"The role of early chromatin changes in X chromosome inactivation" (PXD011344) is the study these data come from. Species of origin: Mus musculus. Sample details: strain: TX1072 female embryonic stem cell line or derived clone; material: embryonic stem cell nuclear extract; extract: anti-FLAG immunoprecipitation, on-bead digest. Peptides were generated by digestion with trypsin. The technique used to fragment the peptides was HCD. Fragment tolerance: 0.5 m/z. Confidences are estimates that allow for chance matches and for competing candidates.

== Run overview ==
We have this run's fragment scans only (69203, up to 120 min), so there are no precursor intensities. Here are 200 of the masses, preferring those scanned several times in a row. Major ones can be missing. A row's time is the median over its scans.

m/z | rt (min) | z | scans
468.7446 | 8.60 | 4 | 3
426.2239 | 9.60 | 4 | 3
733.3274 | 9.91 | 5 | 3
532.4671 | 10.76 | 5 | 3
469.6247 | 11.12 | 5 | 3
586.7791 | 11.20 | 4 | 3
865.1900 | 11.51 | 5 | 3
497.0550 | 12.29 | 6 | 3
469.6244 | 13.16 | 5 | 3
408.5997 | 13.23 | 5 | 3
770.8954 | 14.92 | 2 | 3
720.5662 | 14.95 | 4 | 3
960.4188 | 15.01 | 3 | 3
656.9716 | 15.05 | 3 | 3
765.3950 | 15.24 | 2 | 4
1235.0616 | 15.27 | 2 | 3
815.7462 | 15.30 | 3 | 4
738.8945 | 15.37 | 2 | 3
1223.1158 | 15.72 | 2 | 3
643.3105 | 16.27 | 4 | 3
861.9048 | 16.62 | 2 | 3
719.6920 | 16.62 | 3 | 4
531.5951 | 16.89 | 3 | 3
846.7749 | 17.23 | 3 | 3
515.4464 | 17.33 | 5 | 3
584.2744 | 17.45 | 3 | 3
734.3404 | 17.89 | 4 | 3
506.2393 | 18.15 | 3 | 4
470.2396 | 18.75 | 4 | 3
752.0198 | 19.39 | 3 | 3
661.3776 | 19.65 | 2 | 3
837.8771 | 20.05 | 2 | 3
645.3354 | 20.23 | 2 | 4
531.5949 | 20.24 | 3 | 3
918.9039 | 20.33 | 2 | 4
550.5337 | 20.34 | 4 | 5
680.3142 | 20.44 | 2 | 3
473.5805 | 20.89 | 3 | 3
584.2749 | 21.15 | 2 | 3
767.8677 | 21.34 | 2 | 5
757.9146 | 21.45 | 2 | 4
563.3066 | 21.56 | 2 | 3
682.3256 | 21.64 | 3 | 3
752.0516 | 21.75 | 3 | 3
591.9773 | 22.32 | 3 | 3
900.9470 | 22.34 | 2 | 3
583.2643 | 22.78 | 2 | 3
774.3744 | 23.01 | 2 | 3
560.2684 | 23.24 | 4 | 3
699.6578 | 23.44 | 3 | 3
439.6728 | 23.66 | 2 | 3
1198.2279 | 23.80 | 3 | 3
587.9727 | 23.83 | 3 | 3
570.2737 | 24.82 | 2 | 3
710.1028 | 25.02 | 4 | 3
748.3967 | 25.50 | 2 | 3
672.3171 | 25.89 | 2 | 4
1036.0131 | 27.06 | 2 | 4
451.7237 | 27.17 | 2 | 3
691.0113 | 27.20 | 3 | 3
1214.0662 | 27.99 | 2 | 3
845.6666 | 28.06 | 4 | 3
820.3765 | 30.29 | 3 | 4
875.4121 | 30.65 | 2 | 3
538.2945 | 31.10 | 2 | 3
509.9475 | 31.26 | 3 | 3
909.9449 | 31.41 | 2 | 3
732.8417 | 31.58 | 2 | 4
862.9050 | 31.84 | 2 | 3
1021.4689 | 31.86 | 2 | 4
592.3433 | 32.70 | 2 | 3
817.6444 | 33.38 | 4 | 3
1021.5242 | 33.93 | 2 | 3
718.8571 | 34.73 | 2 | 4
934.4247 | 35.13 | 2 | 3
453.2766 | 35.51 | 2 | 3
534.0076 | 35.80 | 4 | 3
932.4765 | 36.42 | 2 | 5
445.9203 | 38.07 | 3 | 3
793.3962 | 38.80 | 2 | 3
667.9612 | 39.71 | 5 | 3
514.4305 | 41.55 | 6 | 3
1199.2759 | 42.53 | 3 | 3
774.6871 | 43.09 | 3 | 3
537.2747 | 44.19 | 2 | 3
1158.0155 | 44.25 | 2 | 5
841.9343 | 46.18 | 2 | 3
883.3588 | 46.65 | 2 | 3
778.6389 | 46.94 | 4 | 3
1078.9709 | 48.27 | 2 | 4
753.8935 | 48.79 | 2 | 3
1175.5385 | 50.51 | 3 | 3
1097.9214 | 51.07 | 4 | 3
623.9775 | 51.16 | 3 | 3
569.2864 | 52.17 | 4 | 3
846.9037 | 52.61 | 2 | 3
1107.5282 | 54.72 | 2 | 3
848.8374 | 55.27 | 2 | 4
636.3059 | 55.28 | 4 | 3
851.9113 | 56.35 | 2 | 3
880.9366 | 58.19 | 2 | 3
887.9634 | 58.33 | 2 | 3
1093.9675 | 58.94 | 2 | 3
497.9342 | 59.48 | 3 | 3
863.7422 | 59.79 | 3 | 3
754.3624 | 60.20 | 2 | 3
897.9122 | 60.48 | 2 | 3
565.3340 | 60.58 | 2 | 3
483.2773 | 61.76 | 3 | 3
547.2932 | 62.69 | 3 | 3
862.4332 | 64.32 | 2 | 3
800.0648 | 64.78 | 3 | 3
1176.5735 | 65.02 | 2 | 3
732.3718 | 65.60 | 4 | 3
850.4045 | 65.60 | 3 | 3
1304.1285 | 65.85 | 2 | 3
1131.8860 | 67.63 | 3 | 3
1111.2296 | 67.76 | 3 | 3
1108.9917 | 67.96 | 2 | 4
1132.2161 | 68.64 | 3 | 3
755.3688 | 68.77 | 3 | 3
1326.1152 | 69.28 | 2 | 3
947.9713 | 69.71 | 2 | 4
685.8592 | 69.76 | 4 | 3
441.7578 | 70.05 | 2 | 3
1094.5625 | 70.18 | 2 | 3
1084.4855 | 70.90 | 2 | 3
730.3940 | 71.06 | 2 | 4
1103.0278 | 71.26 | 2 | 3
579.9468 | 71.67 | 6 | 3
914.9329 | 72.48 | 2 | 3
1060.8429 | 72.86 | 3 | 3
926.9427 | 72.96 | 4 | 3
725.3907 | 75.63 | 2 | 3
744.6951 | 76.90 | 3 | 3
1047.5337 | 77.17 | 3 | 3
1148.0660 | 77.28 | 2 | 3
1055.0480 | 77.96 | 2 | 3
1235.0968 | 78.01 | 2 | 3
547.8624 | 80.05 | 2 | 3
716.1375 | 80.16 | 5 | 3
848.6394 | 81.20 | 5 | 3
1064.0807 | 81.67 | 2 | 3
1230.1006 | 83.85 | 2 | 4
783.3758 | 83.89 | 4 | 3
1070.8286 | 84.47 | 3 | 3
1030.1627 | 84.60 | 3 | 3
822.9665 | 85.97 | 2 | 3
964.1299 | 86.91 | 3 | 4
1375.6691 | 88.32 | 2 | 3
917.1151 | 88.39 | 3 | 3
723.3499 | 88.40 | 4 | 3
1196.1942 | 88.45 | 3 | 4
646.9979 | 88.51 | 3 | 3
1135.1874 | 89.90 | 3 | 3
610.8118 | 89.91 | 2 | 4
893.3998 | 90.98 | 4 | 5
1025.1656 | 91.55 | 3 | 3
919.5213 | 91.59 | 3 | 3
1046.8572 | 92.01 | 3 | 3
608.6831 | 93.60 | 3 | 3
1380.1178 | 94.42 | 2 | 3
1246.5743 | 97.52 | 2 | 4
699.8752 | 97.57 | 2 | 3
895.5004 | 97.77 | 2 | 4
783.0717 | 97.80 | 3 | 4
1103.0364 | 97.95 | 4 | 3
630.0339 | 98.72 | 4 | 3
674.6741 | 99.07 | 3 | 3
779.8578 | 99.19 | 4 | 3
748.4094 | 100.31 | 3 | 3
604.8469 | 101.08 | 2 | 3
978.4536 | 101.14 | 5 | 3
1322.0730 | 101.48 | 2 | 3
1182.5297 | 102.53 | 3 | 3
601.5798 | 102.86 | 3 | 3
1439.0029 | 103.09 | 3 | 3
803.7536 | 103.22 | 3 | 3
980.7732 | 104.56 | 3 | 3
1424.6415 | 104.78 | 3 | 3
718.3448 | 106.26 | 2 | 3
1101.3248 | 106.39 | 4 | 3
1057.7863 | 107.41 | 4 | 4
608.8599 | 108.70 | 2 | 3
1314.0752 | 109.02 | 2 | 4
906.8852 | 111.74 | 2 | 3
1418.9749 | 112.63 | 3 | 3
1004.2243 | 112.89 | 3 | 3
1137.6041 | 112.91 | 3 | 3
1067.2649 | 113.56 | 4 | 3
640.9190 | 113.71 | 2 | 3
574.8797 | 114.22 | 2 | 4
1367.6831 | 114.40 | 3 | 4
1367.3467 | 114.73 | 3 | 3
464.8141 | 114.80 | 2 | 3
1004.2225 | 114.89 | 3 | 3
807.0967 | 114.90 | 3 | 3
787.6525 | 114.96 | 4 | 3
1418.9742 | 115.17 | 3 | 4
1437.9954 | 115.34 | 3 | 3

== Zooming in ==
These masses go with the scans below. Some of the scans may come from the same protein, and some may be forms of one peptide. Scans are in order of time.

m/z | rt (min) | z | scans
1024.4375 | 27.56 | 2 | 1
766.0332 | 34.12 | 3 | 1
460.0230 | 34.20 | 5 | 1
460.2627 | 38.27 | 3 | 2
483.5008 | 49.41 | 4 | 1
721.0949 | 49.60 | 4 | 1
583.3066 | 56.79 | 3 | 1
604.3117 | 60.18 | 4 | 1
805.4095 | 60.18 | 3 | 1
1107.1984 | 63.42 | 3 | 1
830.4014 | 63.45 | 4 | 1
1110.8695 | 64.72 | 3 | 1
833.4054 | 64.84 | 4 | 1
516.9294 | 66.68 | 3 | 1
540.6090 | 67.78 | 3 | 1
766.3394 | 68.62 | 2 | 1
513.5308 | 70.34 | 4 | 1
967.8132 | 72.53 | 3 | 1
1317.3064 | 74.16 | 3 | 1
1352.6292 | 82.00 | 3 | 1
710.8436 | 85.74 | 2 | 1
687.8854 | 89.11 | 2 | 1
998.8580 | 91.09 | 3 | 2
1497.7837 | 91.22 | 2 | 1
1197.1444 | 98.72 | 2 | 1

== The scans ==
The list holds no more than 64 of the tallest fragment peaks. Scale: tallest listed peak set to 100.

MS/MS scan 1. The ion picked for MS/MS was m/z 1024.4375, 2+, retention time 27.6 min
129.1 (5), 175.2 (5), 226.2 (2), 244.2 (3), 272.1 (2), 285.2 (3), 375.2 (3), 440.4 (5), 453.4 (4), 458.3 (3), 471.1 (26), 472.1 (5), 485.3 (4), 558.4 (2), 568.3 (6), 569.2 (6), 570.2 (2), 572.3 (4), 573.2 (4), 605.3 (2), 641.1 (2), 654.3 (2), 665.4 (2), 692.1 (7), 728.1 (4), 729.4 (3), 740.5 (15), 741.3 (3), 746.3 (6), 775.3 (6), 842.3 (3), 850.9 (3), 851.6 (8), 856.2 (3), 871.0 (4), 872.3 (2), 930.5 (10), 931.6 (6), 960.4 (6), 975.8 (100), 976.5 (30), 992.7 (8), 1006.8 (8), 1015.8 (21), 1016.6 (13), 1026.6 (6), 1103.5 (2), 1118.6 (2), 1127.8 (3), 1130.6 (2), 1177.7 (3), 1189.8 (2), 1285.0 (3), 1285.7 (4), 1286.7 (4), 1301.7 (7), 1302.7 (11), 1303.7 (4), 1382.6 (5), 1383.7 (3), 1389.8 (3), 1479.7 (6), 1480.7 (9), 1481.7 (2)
Ion assignments: {"175.2": "y1 +R", "272.1": "y2 +P", "375.2": "y3 +C", "605.3": "y5 +TE", "930.5": "y8 +PEV", "1285.7": "y11 +PEE", "1382.6": "y12 +P", "1479.7": "y13 +P", "740.5": "y13²⁺", "960.4": "y17²⁺", "1118.6": "b10", "471.1": "b5-H3PO4", "568.3": "b6-H3PO4", "665.4": "b7-H3PO4", "746.3": "b7-NH3", "842.3": "b8-H2O", "975.8": "p-H3PO4²⁺", "1015.8": "p-H2O²⁺", "472.1": "b5-H3PO4 iso1", "931.6": "y8 iso1", "1383.7": "y12 iso1"}
Best match: KSEGS[Phospho]PPPEEPEVTECPR
Confidence: fair, 80%
Alternative assignments: KS[Phospho]EGSPPPEEPEVTECPR (speculative, 15%)
The site of the modification is ambiguous.

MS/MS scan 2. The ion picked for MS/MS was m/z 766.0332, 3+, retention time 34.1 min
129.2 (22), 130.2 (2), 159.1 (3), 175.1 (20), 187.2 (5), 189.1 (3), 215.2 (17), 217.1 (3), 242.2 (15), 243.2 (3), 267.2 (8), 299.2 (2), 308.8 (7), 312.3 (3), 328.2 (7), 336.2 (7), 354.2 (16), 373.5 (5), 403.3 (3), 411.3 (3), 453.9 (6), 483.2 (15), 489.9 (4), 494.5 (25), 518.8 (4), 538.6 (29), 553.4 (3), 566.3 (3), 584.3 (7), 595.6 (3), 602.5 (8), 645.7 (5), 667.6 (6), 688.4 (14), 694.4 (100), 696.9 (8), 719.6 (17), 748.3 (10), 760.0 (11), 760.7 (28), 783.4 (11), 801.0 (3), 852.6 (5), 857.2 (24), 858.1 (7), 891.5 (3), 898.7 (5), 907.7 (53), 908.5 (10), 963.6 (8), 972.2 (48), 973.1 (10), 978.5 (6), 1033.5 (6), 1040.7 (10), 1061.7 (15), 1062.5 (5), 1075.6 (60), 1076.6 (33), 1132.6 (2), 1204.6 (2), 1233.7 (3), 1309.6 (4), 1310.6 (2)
Ion assignments: {"175.1": "y1 +R", "403.3": "y3 +LD", "308.8": "y5²⁺ +GR", "373.5": "y6²⁺ +E", "494.5": "y8²⁺ +LE", "595.6": "y10²⁺ +SD", "719.6": "y12²⁺ +FT", "783.4": "y13²⁺ +K", "857.2": "y14²⁺ +F", "907.7": "y15²⁺ +T", "972.2": "y16²⁺ +E", "1040.7": "y17²⁺ +H", "694.4": "y17³⁺", "217.1": "b2 +SE", "354.2": "b3 +H", "483.2": "b4 +E", "242.2": "b4²⁺", "584.3": "b5 +T", "1309.6": "b11", "1061.7": "b18²⁺", "336.2": "b3-H2O", "566.3": "b5-H2O", "189.1": "a2", "978.5": "a8", "1310.6": "b11 iso1"}
Best match: SEHETFKFTSDLEEGRLDR
Confidence: firm, 99%

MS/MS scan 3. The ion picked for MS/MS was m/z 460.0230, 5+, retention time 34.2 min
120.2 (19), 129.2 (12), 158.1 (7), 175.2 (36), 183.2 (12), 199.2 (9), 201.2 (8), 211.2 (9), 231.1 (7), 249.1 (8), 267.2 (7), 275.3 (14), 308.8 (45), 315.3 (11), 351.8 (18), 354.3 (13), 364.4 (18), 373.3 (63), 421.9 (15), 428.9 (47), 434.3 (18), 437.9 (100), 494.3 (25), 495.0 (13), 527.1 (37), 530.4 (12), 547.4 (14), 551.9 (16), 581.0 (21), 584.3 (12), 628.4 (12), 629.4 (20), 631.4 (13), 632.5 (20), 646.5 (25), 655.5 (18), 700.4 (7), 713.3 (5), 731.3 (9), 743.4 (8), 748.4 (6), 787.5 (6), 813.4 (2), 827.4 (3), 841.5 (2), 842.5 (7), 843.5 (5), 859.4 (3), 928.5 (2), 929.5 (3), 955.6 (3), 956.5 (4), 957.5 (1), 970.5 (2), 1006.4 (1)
Same neutral mass as scan 2, at another charge and at about the same time. Shared peaks include that scan's b3, b5, y1, y5²⁺, y6²⁺ and y8²⁺.
Ion assignments: {"175.2": "y1 +R", "308.8": "y5²⁺", "373.3": "y6²⁺ +E", "437.9": "y7²⁺ +E", "494.3": "y8²⁺ +L", "551.9": "y9²⁺ +D", "354.3": "b3 +SEH", "584.3": "b5 +ET", "731.3": "b6 +F", "859.4": "b7 +K", "1006.4": "b8 +F", "655.5": "b11²⁺ +TSD", "158.1": "y1-NH3", "970.5": "y8-NH3", "199.2": "b2-H2O", "713.3": "b6-H2O", "842.5": "b7-NH3", "120.2": "imm F"}
Best match: SEHETFKFTSDLEEGRLDR
Confidence: firm, 99%

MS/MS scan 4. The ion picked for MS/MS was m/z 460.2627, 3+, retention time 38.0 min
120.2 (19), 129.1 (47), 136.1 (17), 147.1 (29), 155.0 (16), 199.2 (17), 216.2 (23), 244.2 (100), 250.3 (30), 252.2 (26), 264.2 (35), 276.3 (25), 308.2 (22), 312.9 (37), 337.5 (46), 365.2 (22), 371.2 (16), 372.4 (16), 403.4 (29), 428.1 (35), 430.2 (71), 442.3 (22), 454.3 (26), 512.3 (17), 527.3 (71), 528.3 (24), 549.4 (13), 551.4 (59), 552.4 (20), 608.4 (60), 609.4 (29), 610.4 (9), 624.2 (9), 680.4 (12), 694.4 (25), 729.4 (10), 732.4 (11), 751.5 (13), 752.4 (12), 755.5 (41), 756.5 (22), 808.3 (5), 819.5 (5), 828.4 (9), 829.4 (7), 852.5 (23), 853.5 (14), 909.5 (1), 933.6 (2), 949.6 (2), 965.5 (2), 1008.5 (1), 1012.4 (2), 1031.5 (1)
Ion assignments: {"147.1": "y1 +K", "244.2": "y2 +P", "454.3": "y4 +PI", "551.4": "y5 +P", "276.3": "y5²⁺", "608.4": "y6 +G", "755.5": "y7 +F", "852.5": "y8 +P", "949.6": "y9 +P", "216.2": "b2 +SK", "430.2": "b4 +DV", "527.3": "b5 +P", "264.2": "b5²⁺", "624.2": "b6 +P", "312.9": "b6²⁺", "828.4": "b8 +FG", "129.1": "y1-H2O", "199.2": "b2-NH3", "120.2": "imm F", "528.3": "b5 iso1", "552.4": "y5 iso1", "609.4": "y6 iso1", "756.5": "y7 iso1", "853.5": "y8 iso1"}
Best match: SKDVPPFGPPIPK
Confidence: firm, 99%

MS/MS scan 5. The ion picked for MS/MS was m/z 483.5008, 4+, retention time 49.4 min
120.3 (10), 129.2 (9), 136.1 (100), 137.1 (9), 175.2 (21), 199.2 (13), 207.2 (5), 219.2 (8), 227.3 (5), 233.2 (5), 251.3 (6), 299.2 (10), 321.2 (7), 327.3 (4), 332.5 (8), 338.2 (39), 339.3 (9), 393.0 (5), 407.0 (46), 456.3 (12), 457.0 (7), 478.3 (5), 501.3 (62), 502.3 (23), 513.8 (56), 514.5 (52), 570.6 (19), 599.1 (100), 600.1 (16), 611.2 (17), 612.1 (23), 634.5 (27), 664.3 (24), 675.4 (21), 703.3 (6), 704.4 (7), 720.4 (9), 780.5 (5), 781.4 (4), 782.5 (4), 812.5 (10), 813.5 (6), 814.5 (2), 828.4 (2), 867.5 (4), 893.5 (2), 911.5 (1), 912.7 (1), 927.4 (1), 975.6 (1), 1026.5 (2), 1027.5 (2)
Ion assignments: {"175.2": "y1 +R", "338.2": "y2 +Y", "501.3": "y3 +Y", "251.3": "y3²⁺", "664.3": "y4 +Y", "675.4": "b5", "812.5": "b6 +H", "407.0": "b6²⁺", "911.5": "b7 +V", "456.3": "b7²⁺", "1026.5": "b8 +D", "513.8": "b8²⁺", "570.6": "b9²⁺ +L", "599.1": "b10²⁺ +G", "634.5": "b11²⁺ +A", "321.2": "y2-NH3", "129.2": "a1", "136.1": "imm Y", "502.3": "y3 iso1", "813.5": "b6 iso1"}
Best match: RYIIEHVDLGAYYYR
Confidence: firm, 99%

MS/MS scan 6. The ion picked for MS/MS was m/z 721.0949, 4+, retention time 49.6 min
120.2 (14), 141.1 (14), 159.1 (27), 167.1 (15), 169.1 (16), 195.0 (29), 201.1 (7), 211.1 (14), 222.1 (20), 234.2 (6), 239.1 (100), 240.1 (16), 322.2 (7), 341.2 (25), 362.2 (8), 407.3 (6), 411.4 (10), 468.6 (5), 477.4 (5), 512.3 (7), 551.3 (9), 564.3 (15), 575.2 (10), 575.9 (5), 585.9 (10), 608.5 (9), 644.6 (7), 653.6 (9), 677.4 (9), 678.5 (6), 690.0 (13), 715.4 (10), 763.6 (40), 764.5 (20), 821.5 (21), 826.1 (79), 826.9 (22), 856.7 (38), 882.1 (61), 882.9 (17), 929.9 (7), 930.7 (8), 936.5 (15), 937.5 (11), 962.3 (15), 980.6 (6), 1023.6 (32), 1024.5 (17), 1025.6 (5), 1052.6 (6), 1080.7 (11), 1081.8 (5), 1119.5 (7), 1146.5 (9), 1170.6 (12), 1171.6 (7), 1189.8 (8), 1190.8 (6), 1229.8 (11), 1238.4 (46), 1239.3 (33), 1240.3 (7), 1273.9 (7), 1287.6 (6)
Ion assignments: {"234.2": "y2 +SK", "362.2": "y3 +K", "477.4": "y4 +D", "564.3": "y5 +S", "677.4": "y6 +L", "821.5": "y8 +GS", "411.4": "y8²⁺", "936.5": "y9 +D", "1023.6": "y10 +S", "512.3": "y10²⁺", "1170.6": "y11 +F", "585.9": "y11²⁺", "1080.7": "y19²⁺", "1146.5": "y20²⁺ +M", "1189.8": "y21²⁺ +S", "1238.4": "y22²⁺ +P", "826.1": "y22³⁺", "1273.9": "y23²⁺ +A", "882.1": "y24³⁺ +P", "239.1": "b2 +TH", "407.3": "b4 +PA", "690.0": "b13²⁺", "763.6": "b14²⁺ +F", "856.7": "b15²⁺ +W", "929.9": "b16²⁺ +F", "211.1": "a2", "159.1": "imm W", "937.5": "y9 iso1", "1024.5": "y10 iso1", "1171.6": "y11 iso1"}
Best match: THPAPSMGSLRNEFWFSDGSLSDKSK
Confidence: firm, 99%

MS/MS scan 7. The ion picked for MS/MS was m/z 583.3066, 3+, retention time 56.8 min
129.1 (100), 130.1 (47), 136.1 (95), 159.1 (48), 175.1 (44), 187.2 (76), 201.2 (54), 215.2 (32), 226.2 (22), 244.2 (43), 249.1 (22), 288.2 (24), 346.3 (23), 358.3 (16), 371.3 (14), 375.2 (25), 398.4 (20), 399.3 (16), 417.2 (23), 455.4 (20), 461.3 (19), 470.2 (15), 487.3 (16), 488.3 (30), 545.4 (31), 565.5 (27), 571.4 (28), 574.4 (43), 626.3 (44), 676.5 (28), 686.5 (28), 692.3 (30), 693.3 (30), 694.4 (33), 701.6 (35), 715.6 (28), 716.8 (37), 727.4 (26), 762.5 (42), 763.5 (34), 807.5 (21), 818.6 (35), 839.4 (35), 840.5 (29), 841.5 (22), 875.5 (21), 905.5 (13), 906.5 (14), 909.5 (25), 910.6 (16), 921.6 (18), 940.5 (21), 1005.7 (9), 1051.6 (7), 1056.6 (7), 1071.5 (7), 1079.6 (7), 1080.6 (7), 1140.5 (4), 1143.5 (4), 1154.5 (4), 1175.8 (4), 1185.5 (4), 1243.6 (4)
Ion assignments: {"346.3": "y3 +KKA", "461.3": "y4 +D", "574.4": "y5 +I", "762.5": "y7 +ST", "909.5": "y8 +F", "455.4": "y8²⁺", "1056.6": "y9 +F", "686.5": "y11²⁺ +EW", "692.3": "b5", "839.4": "b6 +F", "488.3": "b4-H2O", "159.1": "imm W", "910.6": "y8 iso1"}
Best match: KFTEWFFSTIDKKA
Confidence: firm, 99%

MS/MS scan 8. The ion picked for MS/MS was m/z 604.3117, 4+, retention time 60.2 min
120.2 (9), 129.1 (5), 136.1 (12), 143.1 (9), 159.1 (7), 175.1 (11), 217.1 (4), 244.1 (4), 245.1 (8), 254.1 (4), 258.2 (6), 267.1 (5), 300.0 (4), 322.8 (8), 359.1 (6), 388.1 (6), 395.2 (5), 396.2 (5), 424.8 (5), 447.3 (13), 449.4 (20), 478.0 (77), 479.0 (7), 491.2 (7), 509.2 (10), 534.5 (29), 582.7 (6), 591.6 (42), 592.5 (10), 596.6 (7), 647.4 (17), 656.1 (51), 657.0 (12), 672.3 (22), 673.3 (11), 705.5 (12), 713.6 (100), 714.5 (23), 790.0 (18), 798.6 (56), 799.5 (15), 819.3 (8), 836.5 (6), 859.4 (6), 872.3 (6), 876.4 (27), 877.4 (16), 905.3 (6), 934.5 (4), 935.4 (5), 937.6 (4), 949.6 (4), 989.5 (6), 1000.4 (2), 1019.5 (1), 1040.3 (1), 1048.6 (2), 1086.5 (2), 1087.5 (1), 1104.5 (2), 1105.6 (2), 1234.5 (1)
Ion assignments: {"175.1": "y1 +R", "449.4": "y8²⁺", "478.0": "y9²⁺ +G", "534.5": "y10²⁺ +L", "591.6": "y11²⁺ +N", "656.1": "y12²⁺ +E", "713.6": "y13²⁺ +D", "798.6": "y15²⁺ +GI", "872.3": "y16²⁺ +F", "267.1": "b2 +EH", "395.2": "b3 +Q", "509.2": "b4 +N", "672.3": "b5 +Y", "819.3": "b6 +F", "876.4": "b7 +G", "989.5": "b8 +I", "1104.5": "b9 +D", "937.6": "y9-NH3", "491.2": "b4-H2O", "859.4": "b7-NH3", "120.2": "imm F", "136.1": "imm Y", "673.3": "b5 iso1", "877.4": "b7 iso1"}
Best match: EHQNYFGIDENLGPVAVSIRR
Confidence: firm, 99%

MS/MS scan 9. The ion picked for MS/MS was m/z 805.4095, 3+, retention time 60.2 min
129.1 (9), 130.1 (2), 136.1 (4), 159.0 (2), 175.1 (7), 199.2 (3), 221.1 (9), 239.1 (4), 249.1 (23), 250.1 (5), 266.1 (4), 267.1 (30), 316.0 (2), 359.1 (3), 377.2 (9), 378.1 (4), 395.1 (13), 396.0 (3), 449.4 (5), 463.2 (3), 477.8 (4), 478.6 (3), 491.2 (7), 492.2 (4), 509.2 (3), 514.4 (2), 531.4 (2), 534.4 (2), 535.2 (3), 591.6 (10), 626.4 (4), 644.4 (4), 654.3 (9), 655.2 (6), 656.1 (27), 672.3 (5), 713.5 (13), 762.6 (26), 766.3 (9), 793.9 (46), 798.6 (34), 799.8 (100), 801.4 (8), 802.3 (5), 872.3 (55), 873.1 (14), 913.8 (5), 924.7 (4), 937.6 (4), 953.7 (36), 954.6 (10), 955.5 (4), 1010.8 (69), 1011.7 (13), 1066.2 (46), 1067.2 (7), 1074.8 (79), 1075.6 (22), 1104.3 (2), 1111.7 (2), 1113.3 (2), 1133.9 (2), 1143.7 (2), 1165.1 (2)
The same neutral mass as scan 8, at another charge and at about the same time. Shared peaks include scan 8's y8²⁺, y9²⁺, y10²⁺, y11²⁺, y12²⁺, y13²⁺, y15²⁺ and y16²⁺.
Ion assignments: {"175.1": "y1 +R", "531.4": "y4 +SIR", "266.1": "y4²⁺", "449.4": "y8²⁺", "477.8": "y9²⁺ +G", "534.4": "y10²⁺ +L", "591.6": "y11²⁺ +N", "656.1": "y12²⁺ +E", "713.5": "y13²⁺ +D", "798.6": "y15²⁺ +GI", "872.3": "y16²⁺ +F", "953.7": "y17²⁺ +Y", "1010.8": "y18²⁺ +N", "1074.8": "y19²⁺ +Q", "762.6": "y20³⁺ +H", "267.1": "b2 +EH", "395.1": "b3 +Q", "509.2": "b4 +N", "672.3": "b5 +Y", "1104.3": "b9", "937.6": "y9-NH3", "249.1": "b2-H2O", "377.2": "b3-H2O", "491.2": "b4-H2O", "654.3": "b5-H2O", "801.4": "b6-H2O", "239.1": "a2", "799.8": "p-H2O³⁺", "136.1": "imm Y", "396.0": "b3 iso1"}
Best match: EHQNYFGIDENLGPVAVSIRR
Confidence: firm, 99%

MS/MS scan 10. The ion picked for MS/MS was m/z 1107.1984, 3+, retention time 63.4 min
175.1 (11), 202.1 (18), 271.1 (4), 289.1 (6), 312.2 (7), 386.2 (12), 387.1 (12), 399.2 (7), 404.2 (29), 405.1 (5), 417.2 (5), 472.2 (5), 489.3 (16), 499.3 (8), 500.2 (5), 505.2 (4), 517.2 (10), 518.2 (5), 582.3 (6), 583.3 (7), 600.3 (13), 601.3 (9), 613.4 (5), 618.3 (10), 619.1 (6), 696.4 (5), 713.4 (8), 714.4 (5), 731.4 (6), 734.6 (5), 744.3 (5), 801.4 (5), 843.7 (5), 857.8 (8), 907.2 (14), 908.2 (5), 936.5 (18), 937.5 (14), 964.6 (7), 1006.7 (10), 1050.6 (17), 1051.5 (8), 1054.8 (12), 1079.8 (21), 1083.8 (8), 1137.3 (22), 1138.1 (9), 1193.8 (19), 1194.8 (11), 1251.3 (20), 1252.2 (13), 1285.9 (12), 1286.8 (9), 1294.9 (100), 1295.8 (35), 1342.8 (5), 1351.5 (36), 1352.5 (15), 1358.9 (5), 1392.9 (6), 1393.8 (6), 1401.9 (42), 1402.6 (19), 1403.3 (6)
Ion assignments: {"175.1": "y1 +R", "312.2": "y2 +H", "936.5": "y9", "1050.6": "y10 +N", "907.2": "y17²⁺", "964.6": "y18²⁺ +D", "1079.8": "y20²⁺ +TE", "1137.3": "y21²⁺ +D", "1193.8": "y22²⁺ +I", "1251.3": "y23²⁺ +D", "1294.9": "y24²⁺ +S", "1351.5": "y25²⁺ +I", "1401.9": "y26²⁺ +T", "202.1": "b2 +SN", "289.1": "b3 +S", "404.2": "b4 +D", "517.2": "b5 +I", "618.3": "b6 +T", "731.4": "b7 +I", "696.4": "b13²⁺", "271.1": "b3-H2O", "386.2": "b4-H2O", "387.1": "b4-NH3", "499.3": "b5-H2O", "600.3": "b6-H2O", "713.4": "b7-H2O", "1403.3": "b27-H2O²⁺", "489.3": "a5", "405.1": "b4 iso1", "1051.5": "y10 iso1"}
Best match: SNSDITISDIDTEDVLDQHAVNPNTGAALHR selected as M+1
Confidence: tentative, 40%
Alternative assignments: SNSDITISDIDTEDVLDQ[Deamidated]HAVNPNTGAALHR (speculative, 15%); SNSDITISDIDTEDVLDQHAVN[Deamidated]PNTGAALHR (speculative, 15%); SNSDITISDIDTEDVLDQHAVNPN[Deamidated]TGAALHR (speculative, 10%)

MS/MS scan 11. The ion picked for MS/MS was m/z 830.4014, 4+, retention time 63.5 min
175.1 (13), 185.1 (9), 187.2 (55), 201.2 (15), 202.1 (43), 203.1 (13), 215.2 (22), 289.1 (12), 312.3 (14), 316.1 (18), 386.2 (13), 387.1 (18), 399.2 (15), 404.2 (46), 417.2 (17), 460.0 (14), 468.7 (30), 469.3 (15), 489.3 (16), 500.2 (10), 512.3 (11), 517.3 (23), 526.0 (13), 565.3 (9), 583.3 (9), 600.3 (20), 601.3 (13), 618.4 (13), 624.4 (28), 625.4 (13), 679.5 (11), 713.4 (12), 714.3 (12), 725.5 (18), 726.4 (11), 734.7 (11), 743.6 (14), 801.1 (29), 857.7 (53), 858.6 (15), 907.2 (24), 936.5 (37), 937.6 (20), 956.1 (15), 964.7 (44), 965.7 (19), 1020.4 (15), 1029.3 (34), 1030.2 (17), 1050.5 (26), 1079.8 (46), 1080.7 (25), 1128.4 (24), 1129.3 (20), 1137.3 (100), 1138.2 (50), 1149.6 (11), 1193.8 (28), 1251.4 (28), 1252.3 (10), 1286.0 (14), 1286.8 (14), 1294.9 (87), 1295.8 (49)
Ion assignments: {"175.1": "y1 +R", "312.3": "y2 +H", "624.4": "y6", "725.5": "y7 +T", "936.5": "y9 +PN", "468.7": "y9²⁺", "526.0": "y10²⁺ +N", "1149.6": "y11 +V", "679.5": "y13²⁺ +HA", "743.6": "y14²⁺ +Q", "801.1": "y15²⁺ +D", "857.7": "y16²⁺ +L", "907.2": "y17²⁺ +V", "964.7": "y18²⁺ +D", "1029.3": "y19²⁺ +E", "1079.8": "y20²⁺ +T", "1137.3": "y21²⁺ +D", "1193.8": "y22²⁺ +I", "1251.4": "y23²⁺ +D", "1294.9": "y24²⁺ +S", "202.1": "b2 +SN", "289.1": "b3 +S", "404.2": "b4 +D", "517.3": "b5 +I", "618.4": "b6 +T", "185.1": "b2-NH3", "386.2": "b4-H2O", "387.1": "b4-NH3", "500.2": "b5-NH3", "600.3": "b6-H2O", "713.4": "b7-H2O", "489.3": "a5", "625.4": "y6 iso1", "726.4": "y7 iso1", "937.6": "y9 iso1"}
Best match: SNSDITISDIDTEDVLDQHAVNPNTGAALHR
Confidence: firm, 99%

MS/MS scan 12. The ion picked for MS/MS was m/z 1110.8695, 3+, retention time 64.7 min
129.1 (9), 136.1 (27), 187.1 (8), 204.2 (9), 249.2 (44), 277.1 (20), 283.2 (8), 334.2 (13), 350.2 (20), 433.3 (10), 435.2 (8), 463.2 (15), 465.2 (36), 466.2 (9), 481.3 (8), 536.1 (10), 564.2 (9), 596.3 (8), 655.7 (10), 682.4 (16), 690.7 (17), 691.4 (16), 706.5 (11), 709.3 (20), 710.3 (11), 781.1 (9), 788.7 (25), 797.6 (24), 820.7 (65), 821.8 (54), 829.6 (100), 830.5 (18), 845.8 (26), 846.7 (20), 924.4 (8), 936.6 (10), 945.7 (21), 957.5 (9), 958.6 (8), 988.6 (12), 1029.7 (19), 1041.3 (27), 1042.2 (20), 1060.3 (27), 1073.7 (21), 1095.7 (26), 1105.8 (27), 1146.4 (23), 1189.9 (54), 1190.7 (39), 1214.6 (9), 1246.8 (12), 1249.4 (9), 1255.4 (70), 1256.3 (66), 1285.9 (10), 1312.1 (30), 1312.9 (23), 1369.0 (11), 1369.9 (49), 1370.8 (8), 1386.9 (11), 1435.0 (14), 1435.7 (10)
Ion assignments: {"1214.6": "y11", "1386.9": "y13 +GD", "945.7": "y18²⁺", "1060.3": "y20²⁺ +TQ", "1095.7": "y21²⁺ +A", "1146.4": "y22²⁺ +T", "1189.9": "y23²⁺ +S", "1255.4": "y24²⁺ +M", "1312.1": "y25²⁺ +I", "1435.0": "y27²⁺ +MD", "277.1": "b2 +IY", "334.2": "b3 +G", "463.2": "b4 +E", "709.3": "b6 +MD", "129.1": "y1-H2O", "924.4": "y8-NH3", "829.6": "b15-H2O²⁺", "249.2": "a2", "435.2": "a4", "136.1": "imm Y", "710.3": "b6 iso1"}
Best match: IYGEMDIMSTATQHPAVVGDSVSETQHVLSK
Confidence: good, 90%

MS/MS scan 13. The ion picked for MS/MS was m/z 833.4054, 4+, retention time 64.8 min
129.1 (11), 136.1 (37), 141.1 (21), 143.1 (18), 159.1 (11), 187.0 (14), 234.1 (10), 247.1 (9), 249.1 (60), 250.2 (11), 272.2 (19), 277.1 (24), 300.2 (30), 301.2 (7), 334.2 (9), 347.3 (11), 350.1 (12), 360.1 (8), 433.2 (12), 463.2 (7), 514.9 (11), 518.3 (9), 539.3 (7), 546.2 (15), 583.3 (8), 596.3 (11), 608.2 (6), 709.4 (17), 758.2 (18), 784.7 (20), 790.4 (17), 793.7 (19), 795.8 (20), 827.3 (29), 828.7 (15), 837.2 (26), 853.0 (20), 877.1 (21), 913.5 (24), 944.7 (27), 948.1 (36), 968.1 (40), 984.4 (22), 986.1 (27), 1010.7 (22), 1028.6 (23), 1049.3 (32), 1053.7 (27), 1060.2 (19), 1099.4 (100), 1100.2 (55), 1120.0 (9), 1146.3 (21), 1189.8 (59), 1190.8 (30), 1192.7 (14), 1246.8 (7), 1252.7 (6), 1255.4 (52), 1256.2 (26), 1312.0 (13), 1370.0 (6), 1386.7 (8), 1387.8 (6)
Same neutral mass as scan 12, at another charge and at about the same time. The peaks in common include scan 12's b4, b6, y13, y20²⁺, y22²⁺, y23²⁺, y24²⁺ and y25²⁺.
Ion assignments: {"234.1": "y2 +SK", "347.3": "y3 +L", "583.3": "y5 +HV", "1028.6": "y9", "514.9": "y9²⁺", "608.2": "y11²⁺ +SV", "1386.7": "y13 +GD", "828.7": "y16²⁺ +AVV", "877.1": "y17²⁺ +P", "1060.2": "y20²⁺ +TQH", "1146.3": "y22²⁺ +TA", "1189.8": "y23²⁺ +S", "1255.4": "y24²⁺ +M", "837.2": "y24³⁺", "1312.0": "y25²⁺ +I", "277.1": "b2 +IY", "334.2": "b3 +G", "463.2": "b4 +E", "709.4": "b6 +MD", "129.1": "y1-H2O", "249.1": "a2", "136.1": "imm Y", "1387.8": "y13 iso1"}
Best match: IYGEMDIMSTATQHPAVVGDSVSETQHVLSK
Confidence: firm, 99%

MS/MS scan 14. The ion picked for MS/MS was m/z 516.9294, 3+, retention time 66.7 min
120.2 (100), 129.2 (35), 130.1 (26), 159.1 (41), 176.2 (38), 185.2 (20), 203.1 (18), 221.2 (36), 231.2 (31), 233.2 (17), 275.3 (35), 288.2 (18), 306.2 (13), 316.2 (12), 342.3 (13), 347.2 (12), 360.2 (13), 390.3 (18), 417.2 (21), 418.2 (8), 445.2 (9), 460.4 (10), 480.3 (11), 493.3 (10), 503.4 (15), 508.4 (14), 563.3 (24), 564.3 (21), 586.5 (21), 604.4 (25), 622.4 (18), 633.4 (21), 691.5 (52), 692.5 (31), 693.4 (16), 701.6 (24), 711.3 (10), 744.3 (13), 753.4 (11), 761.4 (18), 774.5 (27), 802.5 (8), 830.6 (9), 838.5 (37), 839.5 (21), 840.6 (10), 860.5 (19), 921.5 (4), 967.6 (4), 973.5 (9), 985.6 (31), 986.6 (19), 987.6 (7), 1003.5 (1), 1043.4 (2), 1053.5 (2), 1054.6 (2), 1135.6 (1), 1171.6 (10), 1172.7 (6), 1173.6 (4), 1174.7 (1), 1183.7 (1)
Ion assignments: {"275.3": "y2 +KK", "390.3": "y3 +D", "503.4": "y4 +I", "604.4": "y5 +T", "691.5": "y6 +S", "838.5": "y7 +F", "985.6": "y8 +F", "493.3": "y8²⁺", "1171.6": "y9 +W", "586.5": "y9²⁺", "701.6": "y11²⁺ +TE", "711.3": "b5", "129.2": "y1-H2O", "967.6": "y8-H2O", "360.2": "b3-H2O", "221.2": "a2", "231.2": "b2-H2O or y6³⁺", "120.2": "imm F", "159.1": "imm W", "692.5": "y6 iso1", "839.5": "y7 iso1", "986.6": "y8 iso1", "1172.7": "y9 iso1"}
Best match: FTEWFFSTIDKK
Confidence: firm, 99%

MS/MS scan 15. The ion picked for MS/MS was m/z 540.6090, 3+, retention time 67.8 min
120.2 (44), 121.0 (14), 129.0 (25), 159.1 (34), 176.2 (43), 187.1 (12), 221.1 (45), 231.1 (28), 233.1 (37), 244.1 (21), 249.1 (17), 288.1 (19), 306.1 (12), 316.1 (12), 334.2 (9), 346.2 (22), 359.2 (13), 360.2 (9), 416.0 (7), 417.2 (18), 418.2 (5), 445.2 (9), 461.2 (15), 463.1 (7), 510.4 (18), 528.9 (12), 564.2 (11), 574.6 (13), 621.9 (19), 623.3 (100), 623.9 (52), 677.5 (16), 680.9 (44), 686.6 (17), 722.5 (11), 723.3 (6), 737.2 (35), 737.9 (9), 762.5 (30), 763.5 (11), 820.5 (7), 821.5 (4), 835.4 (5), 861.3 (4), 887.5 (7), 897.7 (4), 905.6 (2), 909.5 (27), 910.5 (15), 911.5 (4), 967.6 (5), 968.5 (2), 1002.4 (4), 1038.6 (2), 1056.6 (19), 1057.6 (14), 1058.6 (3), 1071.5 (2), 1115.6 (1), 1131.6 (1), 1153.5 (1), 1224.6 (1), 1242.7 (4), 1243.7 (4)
Compared with scan 14, the neutral mass is about 71.04 Da heavier. Moved by the same mass: that scan's y2 to 346.2 (y3 here), y3 to 461.2 (y4 here), y6 to 762.5 (y7 here), y7 to 909.5 (y8 here), y8 to 1056.6 (y9 here).
Ion assignments: {"346.2": "y3 +KKA", "461.2": "y4 +D", "762.5": "y7 +STI", "909.5": "y8 +F", "1056.6": "y9 +F", "528.9": "y9²⁺", "1242.7": "y10 +W", "621.9": "y10²⁺", "686.6": "y11²⁺ +E", "737.2": "y12²⁺ +T", "249.1": "b2 +FT", "564.2": "b4 +EW", "1038.6": "y9-H2O", "677.5": "y11-H2O²⁺", "221.1": "a2", "231.1": "b2-H2O or y4²⁺", "120.2": "imm F", "159.1": "imm W", "763.5": "y7 iso1", "910.5": "y8 iso1", "1057.6": "y9 iso1"}
Best match: FTEWFFSTIDKKA
Confidence: firm, 99%

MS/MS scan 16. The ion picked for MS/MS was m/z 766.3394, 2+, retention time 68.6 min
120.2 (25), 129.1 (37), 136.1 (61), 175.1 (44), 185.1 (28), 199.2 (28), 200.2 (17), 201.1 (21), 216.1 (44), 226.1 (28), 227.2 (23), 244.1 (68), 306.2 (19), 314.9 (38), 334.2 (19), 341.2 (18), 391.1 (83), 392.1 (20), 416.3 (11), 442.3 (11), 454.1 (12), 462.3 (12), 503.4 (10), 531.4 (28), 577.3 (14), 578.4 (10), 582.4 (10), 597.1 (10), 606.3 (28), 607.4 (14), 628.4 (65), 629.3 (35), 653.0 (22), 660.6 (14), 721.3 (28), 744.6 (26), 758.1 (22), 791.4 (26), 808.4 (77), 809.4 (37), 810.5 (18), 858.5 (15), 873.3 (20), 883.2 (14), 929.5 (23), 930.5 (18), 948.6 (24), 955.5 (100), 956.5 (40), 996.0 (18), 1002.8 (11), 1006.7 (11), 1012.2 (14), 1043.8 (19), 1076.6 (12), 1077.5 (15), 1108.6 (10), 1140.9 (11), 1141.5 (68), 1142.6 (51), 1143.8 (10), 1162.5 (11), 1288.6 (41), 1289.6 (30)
Ion assignments: {"462.3": "y4", "606.3": "y6 +GS", "721.3": "y7 +D", "808.4": "y8 +S", "955.5": "y9 +F", "1141.5": "y10 +W", "1288.6": "y11 +F", "244.1": "b2 +NE", "391.1": "b3 +F", "577.3": "b4 +W", "129.1": "y1-H2O", "791.4": "y8-NH3", "226.1": "b2-H2O", "216.1": "a2", "120.2": "imm F", "392.1": "b3 iso1", "607.4": "y6 iso1", "809.4": "y8 iso1", "956.5": "y9 iso1", "1142.6": "y10 iso1", "1289.6": "y11 iso1"}
Best match: NEFWFSDGSLSDK
Confidence: firm, 99%

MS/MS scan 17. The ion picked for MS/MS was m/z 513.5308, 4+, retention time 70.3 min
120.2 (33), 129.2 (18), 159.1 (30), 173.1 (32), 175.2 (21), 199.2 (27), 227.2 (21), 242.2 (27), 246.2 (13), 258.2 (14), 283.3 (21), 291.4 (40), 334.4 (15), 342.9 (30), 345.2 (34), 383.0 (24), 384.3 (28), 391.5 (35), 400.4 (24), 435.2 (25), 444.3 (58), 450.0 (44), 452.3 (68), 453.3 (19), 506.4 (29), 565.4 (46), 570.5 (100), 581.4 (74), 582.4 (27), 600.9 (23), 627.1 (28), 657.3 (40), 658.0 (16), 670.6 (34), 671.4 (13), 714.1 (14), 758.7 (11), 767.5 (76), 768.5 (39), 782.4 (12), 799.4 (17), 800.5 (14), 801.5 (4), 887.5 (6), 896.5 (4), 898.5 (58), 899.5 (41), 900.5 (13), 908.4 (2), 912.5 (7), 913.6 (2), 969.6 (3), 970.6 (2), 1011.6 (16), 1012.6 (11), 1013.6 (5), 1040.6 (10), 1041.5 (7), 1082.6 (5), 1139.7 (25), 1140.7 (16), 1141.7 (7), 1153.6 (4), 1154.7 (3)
Ion assignments: {"175.2": "y1 +R", "246.2": "y2 +A", "345.2": "y3 +V", "173.1": "y3²⁺", "444.3": "y4 +V", "581.4": "y5 +H", "291.4": "y5²⁺", "767.5": "y6 +W", "384.3": "y6²⁺", "898.5": "y7 +M", "450.0": "y7²⁺", "1011.6": "y8 +I", "506.4": "y8²⁺", "1082.6": "y9 +A", "1139.7": "y10 +G", "570.5": "y10²⁺", "627.1": "y11²⁺ +I", "670.6": "y12²⁺ +S", "452.3": "b4", "565.4": "b5 +L", "283.3": "b5²⁺", "799.4": "b7 +FS", "400.4": "b7²⁺", "912.5": "b8 +I", "969.6": "b9 +G", "1040.6": "b10 +A", "1153.6": "b11 +I", "435.2": "b4-NH3", "782.4": "b7-NH3", "120.2": "imm F", "159.1": "imm W", "453.3": "b4 iso1", "582.4": "y5 iso1", "768.5": "y6 iso1", "899.5": "y7 iso1", "913.6": "b8 iso1", "1012.6": "y8 iso1", "1041.5": "b10 iso1", "1140.7": "y10 iso1", "1154.7": "b11 iso1"}
Best match: KDAHLFSIGAIMWHVVAR
Confidence: firm, 99%

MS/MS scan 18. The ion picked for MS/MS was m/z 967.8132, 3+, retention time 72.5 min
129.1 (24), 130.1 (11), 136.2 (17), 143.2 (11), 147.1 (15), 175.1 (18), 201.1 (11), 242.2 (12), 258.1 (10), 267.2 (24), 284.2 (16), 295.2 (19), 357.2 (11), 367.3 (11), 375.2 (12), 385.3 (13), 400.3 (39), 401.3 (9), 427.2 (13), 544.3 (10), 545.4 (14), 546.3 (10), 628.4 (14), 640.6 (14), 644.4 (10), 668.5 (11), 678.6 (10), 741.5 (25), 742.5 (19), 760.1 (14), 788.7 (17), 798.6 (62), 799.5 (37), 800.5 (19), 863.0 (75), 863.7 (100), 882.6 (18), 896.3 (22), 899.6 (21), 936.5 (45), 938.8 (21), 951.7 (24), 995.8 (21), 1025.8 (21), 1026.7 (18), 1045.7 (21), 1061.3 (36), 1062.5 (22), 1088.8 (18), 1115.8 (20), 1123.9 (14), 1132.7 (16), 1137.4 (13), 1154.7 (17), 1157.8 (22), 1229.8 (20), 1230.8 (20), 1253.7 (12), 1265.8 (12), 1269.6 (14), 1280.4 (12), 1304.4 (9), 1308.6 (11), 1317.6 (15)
Ion assignments: {"175.1": "y1 +R", "375.2": "y3 +SI", "545.4": "y5 +AV", "644.4": "y6 +V", "741.5": "y7 +P", "798.6": "y8 +G", "1025.8": "y10 +NL", "1154.7": "y11 +E", "1269.6": "y12 +D", "1304.4": "y23²⁺", "295.2": "b2 +FF", "267.2": "a2", "136.2": "imm Y", "799.5": "y8 iso1", "1026.7": "y10 iso1"}
Best match: FFYGKEHQN[Deamidated]YFGIDENLGPVAVSIR
Confidence: tentative, 45%
Alternative assignments: FFYGKEHQ[Deamidated]NYFGIDENLGPVAVSIR (tentative, 45%)
The site of the modification is ambiguous.

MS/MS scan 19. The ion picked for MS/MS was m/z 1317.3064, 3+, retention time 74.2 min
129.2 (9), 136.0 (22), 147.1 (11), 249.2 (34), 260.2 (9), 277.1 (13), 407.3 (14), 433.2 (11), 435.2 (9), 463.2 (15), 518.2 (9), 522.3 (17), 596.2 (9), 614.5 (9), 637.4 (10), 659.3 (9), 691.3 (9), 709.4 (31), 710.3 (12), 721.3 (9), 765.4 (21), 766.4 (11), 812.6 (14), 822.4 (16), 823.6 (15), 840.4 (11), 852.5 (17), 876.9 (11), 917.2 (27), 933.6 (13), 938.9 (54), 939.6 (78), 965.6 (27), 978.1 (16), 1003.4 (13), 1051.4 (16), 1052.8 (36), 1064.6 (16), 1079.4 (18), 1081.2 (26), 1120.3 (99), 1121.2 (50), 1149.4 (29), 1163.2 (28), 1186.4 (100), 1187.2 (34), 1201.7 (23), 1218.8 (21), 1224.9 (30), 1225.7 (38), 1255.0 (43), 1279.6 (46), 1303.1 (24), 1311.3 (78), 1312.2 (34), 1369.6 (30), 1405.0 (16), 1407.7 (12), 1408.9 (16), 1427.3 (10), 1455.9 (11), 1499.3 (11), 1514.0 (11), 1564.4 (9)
Ion assignments: {"147.1": "y1 +K", "260.2": "y2 +L", "407.3": "y3 +F", "522.3": "y4 +D", "637.4": "y5 +D", "765.4": "y6 +K", "852.5": "y7 +S", "965.6": "y8 +L", "1064.6": "y9 +V", "1201.7": "y10 +H", "917.2": "y16²⁺", "1003.4": "y18²⁺ +GD", "1052.8": "y19²⁺ +V", "1186.4": "y22²⁺ +PAV", "1255.0": "y23²⁺ +H", "1369.6": "y25²⁺ +TQ", "1405.0": "y26²⁺ +A", "1564.4": "y29²⁺ +MST", "1081.2": "y30³⁺ +I", "1163.2": "y32³⁺ +MD", "1279.6": "y35³⁺ +YGE", "277.1": "b2 +IY", "463.2": "b4 +GE", "709.4": "b6 +MD", "822.4": "b7 +I", "129.2": "y1-H2O", "691.3": "b6-H2O", "249.2": "a2", "1224.9": "y34³⁺ or b34-H2O³⁺", "136.0": "imm Y", "710.3": "b6 iso1", "766.4": "y6 iso1"}
Best match: IYGEMDIMSTATQHPAVVGDSVSETQHVLSKDDFLK selected as M+1
Confidence: fair, 75%
Alternative assignments: IYGEMDIMSTATQHPAVVGDSVSETQ[Deamidated]HVLSKDDFLK (speculative, 10%)

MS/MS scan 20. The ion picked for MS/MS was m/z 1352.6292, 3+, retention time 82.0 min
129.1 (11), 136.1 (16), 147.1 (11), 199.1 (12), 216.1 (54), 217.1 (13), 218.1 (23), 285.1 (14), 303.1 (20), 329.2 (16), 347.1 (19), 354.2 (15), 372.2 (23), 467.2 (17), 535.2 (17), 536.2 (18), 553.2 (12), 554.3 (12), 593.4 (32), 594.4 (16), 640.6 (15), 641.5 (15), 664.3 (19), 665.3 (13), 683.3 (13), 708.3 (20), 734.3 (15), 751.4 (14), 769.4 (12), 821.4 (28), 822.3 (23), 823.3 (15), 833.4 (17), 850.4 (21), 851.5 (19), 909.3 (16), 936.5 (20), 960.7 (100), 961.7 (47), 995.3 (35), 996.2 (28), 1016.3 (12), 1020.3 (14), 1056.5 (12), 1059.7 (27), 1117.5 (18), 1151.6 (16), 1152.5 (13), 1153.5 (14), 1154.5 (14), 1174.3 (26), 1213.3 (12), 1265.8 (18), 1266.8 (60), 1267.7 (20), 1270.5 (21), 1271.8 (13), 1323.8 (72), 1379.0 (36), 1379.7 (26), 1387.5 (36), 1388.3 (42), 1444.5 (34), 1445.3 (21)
Ion assignments: {"147.1": "y1 +K", "218.1": "y2 +A", "347.1": "y3 +E", "593.4": "y5 +FV", "708.3": "y6 +D", "821.4": "y7 +L", "936.5": "y8 +D", "1059.7": "y18²⁺", "1117.5": "y19²⁺ +D", "1174.3": "y20²⁺ +N", "1266.8": "y22²⁺ +GQ", "1323.8": "y23²⁺ +N", "1387.5": "y24²⁺ +Q", "1444.5": "y25²⁺ +I", "216.1": "b2 +SQ", "303.1": "b3 +S", "553.2": "b5 +SY", "769.4": "b7 +ES", "1056.5": "b10 +VTS", "129.1": "y1-H2O", "329.2": "y3-H2O", "199.1": "b2-NH3", "285.1": "b3-H2O", "372.2": "b4-H2O", "535.2": "b5-H2O", "536.2": "b5-NH3", "664.3": "b6-H2O", "850.4": "b8-H2O", "1151.6": "b11-H2O", "136.1": "imm Y", "594.4": "y5 iso1"}
Best match: SQSSYESVTSIIQNGQNDQGDRQPEEQ[Deamidated]LDLDFVEAK
Confidence: speculative, 30%
Alternative assignments: SQSSYESVTSIIQNGQNDQGDRQ[Deamidated]PEEQLDLDFVEAK (speculative, 25%); SQSSYESVTSIIQNGQNDQ[Deamidated]GDRQPEEQLDLDFVEAK (speculative, 20%); SQSSYESVTSIIQN[Deamidated]GQNDQGDRQPEEQLDLDFVEAK (speculative, 10%)
The site of the modification is ambiguous.

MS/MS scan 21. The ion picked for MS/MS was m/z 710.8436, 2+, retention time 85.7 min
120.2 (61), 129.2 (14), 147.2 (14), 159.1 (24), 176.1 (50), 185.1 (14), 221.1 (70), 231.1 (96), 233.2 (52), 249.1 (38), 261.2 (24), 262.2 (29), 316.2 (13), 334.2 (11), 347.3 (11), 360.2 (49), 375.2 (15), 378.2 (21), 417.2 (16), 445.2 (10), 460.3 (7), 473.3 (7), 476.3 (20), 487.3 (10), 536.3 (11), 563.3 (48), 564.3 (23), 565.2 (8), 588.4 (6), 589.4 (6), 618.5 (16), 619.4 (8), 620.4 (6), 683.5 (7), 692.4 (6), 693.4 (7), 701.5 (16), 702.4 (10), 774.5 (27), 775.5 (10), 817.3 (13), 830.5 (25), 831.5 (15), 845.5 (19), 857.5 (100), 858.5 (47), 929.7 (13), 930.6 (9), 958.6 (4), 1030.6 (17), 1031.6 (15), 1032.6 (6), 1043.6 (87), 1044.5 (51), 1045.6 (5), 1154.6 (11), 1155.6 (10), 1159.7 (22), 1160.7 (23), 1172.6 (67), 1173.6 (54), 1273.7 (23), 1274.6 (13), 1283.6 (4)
Against scan 14, this peptide measures about 128.09 Da lighter. Shifted by that mass: that scan's y2 to 147.2 (y1 here), y3 to 262.2 (y2 here), y4 to 375.2 (y3 here), y5 to 476.3 (y4 here), y6 to 563.3 (y5 here).
Ion assignments: {"147.2": "y1 +K", "262.2": "y2 +D", "375.2": "y3 +I", "476.3": "y4 +T", "563.3": "y5 +S", "857.5": "y7 +FF", "1043.6": "y8 +W", "1172.6": "y9 +E", "1273.7": "y10 +T", "249.1": "b2 +FT", "378.2": "b3 +E", "564.3": "b4 +W", "1159.7": "b9", "1274.6": "b10 +D", "129.2": "y1-H2O", "692.4": "y6-H2O", "1154.6": "y9-H2O", "231.1": "b2-H2O", "360.2": "b3-H2O", "221.1": "a2", "536.3": "a4", "683.5": "a5", "159.1": "imm W", "565.2": "b4 iso1", "1044.5": "y8 iso1", "1155.6": "y9-H2O iso1", "1173.6": "y9 iso1"}
Best match: FTEWFFSTIDK
Confidence: firm, 99%

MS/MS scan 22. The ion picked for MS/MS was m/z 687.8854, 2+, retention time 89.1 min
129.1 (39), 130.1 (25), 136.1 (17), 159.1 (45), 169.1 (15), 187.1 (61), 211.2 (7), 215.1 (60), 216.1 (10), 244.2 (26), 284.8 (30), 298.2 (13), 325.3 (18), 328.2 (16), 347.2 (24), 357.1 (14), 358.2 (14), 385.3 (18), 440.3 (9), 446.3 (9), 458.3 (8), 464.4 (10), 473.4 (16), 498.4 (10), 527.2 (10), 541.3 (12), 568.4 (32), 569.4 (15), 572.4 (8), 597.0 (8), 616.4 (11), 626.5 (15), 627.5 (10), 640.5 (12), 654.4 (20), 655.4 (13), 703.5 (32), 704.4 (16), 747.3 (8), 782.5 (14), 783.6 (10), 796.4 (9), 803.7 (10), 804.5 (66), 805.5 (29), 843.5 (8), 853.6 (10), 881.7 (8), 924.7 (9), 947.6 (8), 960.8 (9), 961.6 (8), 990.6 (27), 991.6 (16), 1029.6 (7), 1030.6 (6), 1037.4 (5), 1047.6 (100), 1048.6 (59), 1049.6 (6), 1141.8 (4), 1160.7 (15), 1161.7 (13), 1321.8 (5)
Ion assignments: {"347.2": "y3 +SIK", "446.3": "y4 +V", "616.4": "y6 +GL", "703.5": "y7 +S", "804.5": "y8 +T", "990.6": "y9 +W", "1047.6": "y10 +G", "1160.7": "y11 +I", "215.1": "b2 +DV", "328.2": "b3 +I", "385.3": "b4 +G", "129.1": "y1-H2O", "541.3": "y5-H2O", "1029.6": "y10-H2O", "654.4": "b6-H2O", "187.1": "a2", "159.1": "imm W", "704.4": "y7 iso1", "805.5": "y8 iso1", "991.6": "y9 iso1", "1048.6": "y10 iso1", "1161.7": "y11 iso1"}
Best match: DVIGWTSGLVSIK
Confidence: firm, 98%

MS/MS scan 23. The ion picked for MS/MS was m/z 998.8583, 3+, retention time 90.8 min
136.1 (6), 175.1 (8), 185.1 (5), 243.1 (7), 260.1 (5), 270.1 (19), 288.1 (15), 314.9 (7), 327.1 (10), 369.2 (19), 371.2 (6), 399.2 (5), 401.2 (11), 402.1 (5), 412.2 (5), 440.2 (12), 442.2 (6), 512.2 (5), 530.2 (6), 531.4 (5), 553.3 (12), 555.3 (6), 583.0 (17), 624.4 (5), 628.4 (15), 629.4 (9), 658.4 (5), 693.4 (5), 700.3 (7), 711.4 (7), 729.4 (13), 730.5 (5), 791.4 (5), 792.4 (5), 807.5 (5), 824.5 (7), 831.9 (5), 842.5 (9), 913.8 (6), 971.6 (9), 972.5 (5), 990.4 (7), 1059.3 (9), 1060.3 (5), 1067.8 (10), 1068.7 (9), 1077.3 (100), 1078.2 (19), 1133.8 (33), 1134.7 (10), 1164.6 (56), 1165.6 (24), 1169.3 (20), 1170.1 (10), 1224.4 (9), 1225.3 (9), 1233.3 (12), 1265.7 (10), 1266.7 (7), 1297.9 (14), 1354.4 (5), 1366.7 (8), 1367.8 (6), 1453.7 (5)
Ion assignments: {"369.2": "y3 +PPR", "185.1": "y3²⁺", "807.5": "y7", "1164.6": "y10 +PPY", "583.0": "y10²⁺", "1265.7": "y11 +T", "1366.7": "y12 +T", "1453.7": "y13 +S", "971.6": "y17²⁺", "1077.3": "y19²⁺ +PN", "1133.8": "y20²⁺ +L", "1169.3": "y21²⁺ +A", "1233.3": "y22²⁺ +Q", "1297.9": "y23²⁺ +E", "1354.4": "y24²⁺ +L", "288.1": "b3 +SSI", "401.2": "b4 +L", "530.2": "b5 +E", "658.4": "b6 +Q", "729.4": "b7 +A", "842.5": "b8 +L", "270.1": "b3-H2O", "512.2": "b5-H2O", "711.4": "b7-H2O", "824.5": "b8-H2O", "260.1": "a3", "136.1": "imm Y", "730.5": "b7 iso1", "1165.6": "y10 iso1", "1266.7": "y11 iso1", "1367.8": "y12 iso1"}
Best match: SSILEQALPNDILFSTTPPYHSTLPPR
Confidence: firm, 99%

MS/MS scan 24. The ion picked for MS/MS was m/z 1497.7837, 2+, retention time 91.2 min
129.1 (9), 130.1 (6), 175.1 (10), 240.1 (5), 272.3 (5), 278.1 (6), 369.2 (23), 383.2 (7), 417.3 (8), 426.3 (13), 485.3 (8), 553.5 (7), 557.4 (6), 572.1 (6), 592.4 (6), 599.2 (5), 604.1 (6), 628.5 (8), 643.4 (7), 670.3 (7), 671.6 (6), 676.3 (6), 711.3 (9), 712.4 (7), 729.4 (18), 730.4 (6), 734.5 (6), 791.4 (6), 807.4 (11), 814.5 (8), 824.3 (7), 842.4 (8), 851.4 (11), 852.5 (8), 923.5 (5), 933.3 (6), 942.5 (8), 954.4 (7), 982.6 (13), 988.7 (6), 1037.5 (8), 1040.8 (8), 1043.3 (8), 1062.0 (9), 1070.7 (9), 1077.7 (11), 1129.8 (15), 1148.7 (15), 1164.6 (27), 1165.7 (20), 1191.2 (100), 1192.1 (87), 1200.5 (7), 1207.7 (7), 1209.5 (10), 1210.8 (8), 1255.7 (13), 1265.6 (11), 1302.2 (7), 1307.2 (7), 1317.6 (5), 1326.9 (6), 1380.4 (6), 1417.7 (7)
The same neutral mass as scan 23, at another charge and at about the same time. The peaks in common include that scan's b7, b8, y3, y7, y10 and y11.
Ion assignments: {"272.3": "y2 +PR", "369.2": "y3 +P", "670.3": "y6 +STL", "807.4": "y7 +H", "1164.6": "y10 +PPY", "1265.6": "y11 +T", "729.4": "b7", "842.4": "b8 +L", "383.2": "b4-H2O", "711.3": "b7-H2O", "824.3": "b8-H2O", "814.5": "a8", "175.1": "b2 or y1", "730.4": "b7 iso1", "1165.7": "y10 iso1"}
Best match: SSILEQALPNDILFSTTPPYHSTLPPR
Confidence: good, 90%

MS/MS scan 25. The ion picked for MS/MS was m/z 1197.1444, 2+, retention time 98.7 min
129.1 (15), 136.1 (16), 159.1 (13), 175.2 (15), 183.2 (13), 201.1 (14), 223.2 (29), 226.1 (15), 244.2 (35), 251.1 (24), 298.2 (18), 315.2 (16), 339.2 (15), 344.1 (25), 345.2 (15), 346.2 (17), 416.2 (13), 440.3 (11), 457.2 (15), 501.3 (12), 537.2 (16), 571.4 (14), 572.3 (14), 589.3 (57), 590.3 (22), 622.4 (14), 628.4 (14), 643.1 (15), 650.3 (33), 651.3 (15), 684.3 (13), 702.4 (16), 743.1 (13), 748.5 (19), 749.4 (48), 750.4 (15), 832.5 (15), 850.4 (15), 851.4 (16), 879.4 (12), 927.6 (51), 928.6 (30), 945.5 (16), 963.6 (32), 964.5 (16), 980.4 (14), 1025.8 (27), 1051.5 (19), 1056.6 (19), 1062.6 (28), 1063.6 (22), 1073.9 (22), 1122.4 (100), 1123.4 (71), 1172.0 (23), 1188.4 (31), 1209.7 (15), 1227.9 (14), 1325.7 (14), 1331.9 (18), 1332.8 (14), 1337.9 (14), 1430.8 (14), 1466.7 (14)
Ion assignments: {"244.2": "y2 +PK", "345.2": "y3 +T", "589.3": "y5 +PF", "702.4": "y6 +L", "927.6": "y9 +PGA", "1056.6": "y10 +E", "1430.8": "y13 +VFQ", "251.1": "b2 +HI", "537.2": "b5 +GND", "650.3": "b6 +I", "749.4": "b7 +V", "850.4": "b8 +T", "963.6": "b9 +I", "1062.6": "b10 +V", "1209.7": "b11 +F", "1466.7": "b13 +QE", "129.1": "y1-H2O", "226.1": "y2-H2O", "571.4": "y5-H2O", "572.3": "y5-NH3", "945.5": "b9-H2O", "223.2": "a2", "1188.4": "p-H2O²⁺", "590.3": "y5 iso1", "651.3": "b6 iso1", "750.4": "b7 iso1", "928.6": "y9 iso1", "964.5": "b9 iso1", "1063.6": "b10 iso1"}
Best match: HIGNDIVTIVFQEPGALPFTPK
Confidence: firm, 99%

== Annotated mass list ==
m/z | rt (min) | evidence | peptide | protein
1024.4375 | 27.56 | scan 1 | KSEGS[Phospho]PPPEEPEVTECPR (site uncertain) | Sipa1l2
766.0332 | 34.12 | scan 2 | SEHETFKFTSDLEEGRLDR | Sipa1l2
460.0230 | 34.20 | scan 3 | SEHETFKFTSDLEEGRLDR | Sipa1l2
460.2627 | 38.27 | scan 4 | SKDVPPFGPPIPK | Sipa1l2
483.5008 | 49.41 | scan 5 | RYIIEHVDLGAYYYR | Sipa1l2
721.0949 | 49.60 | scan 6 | THPAPSMGSLRNEFWFSDGSLSDKSK | Sipa1l2
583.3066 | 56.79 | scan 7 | KFTEWFFSTIDKKA | Sipa1l2
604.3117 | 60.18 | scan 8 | EHQNYFGIDENLGPVAVSIRR | Sipa1l2
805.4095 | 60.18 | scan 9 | EHQNYFGIDENLGPVAVSIRR | Sipa1l2
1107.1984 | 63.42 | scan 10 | SNSDITISDIDTEDVLDQHAVNPNTGAALHR selected as M+1 (only a guess) | Sipa1l2, if the peptide is right
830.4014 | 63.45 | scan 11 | SNSDITISDIDTEDVLDQHAVNPNTGAALHR | Sipa1l2
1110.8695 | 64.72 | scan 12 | IYGEMDIMSTATQHPAVVGDSVSETQHVLSK | Sipa1l2
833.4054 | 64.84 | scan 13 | IYGEMDIMSTATQHPAVVGDSVSETQHVLSK | Sipa1l2
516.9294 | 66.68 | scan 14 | FTEWFFSTIDKK | Sipa1l2
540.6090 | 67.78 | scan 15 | FTEWFFSTIDKKA | Sipa1l2
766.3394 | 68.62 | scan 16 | NEFWFSDGSLSDK | Sipa1l2
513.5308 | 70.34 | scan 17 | KDAHLFSIGAIMWHVVAR | Sipa1l2
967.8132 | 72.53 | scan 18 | FFYGKEHQN[Deamidated]YFGIDENLGPVAVSIR (site uncertain) | Sipa1l2
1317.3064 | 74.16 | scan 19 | IYGEMDIMSTATQHPAVVGDSVSETQHVLSKDDFLK selected as M+1 (modification uncertain) | Sipa1l2
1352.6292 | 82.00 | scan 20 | SQSSYESVTSIIQNGQNDQGDRQPEEQ[Deamidated]LDLDFVEAK (site uncertain) | Sipa1l2
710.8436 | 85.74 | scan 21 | FTEWFFSTIDK | Sipa1l2
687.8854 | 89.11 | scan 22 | DVIGWTSGLVSIK | Sipa1l2
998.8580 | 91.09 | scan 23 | SSILEQALPNDILFSTTPPYHSTLPPR | Sipa1l2
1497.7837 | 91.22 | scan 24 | SSILEQALPNDILFSTTPPYHSTLPPR | Sipa1l2
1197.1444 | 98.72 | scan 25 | HIGNDIVTIVFQEPGALPFTPK | Sipa1l2

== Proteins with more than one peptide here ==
- Scans 1, 2, 3, 4, 5, 6, 7, 8, 9, 11, 12, 13, 14, 15, 16, 17, 18, 19, 20, 21, 22, 23, 24 and 25: 20 peptides of Signal-induced proliferation-associated 1-like protein 2 (Sipa1l2, Q80TE4). These scans cover residues 104-139, 161-191, 301-319, 475-489, 491-516, 702-723, 755-767, 846-863, 900-912, 1402-1455, 1506-1558 and 1709-1722 of its 1722 residues. Scan 10 may belong here too.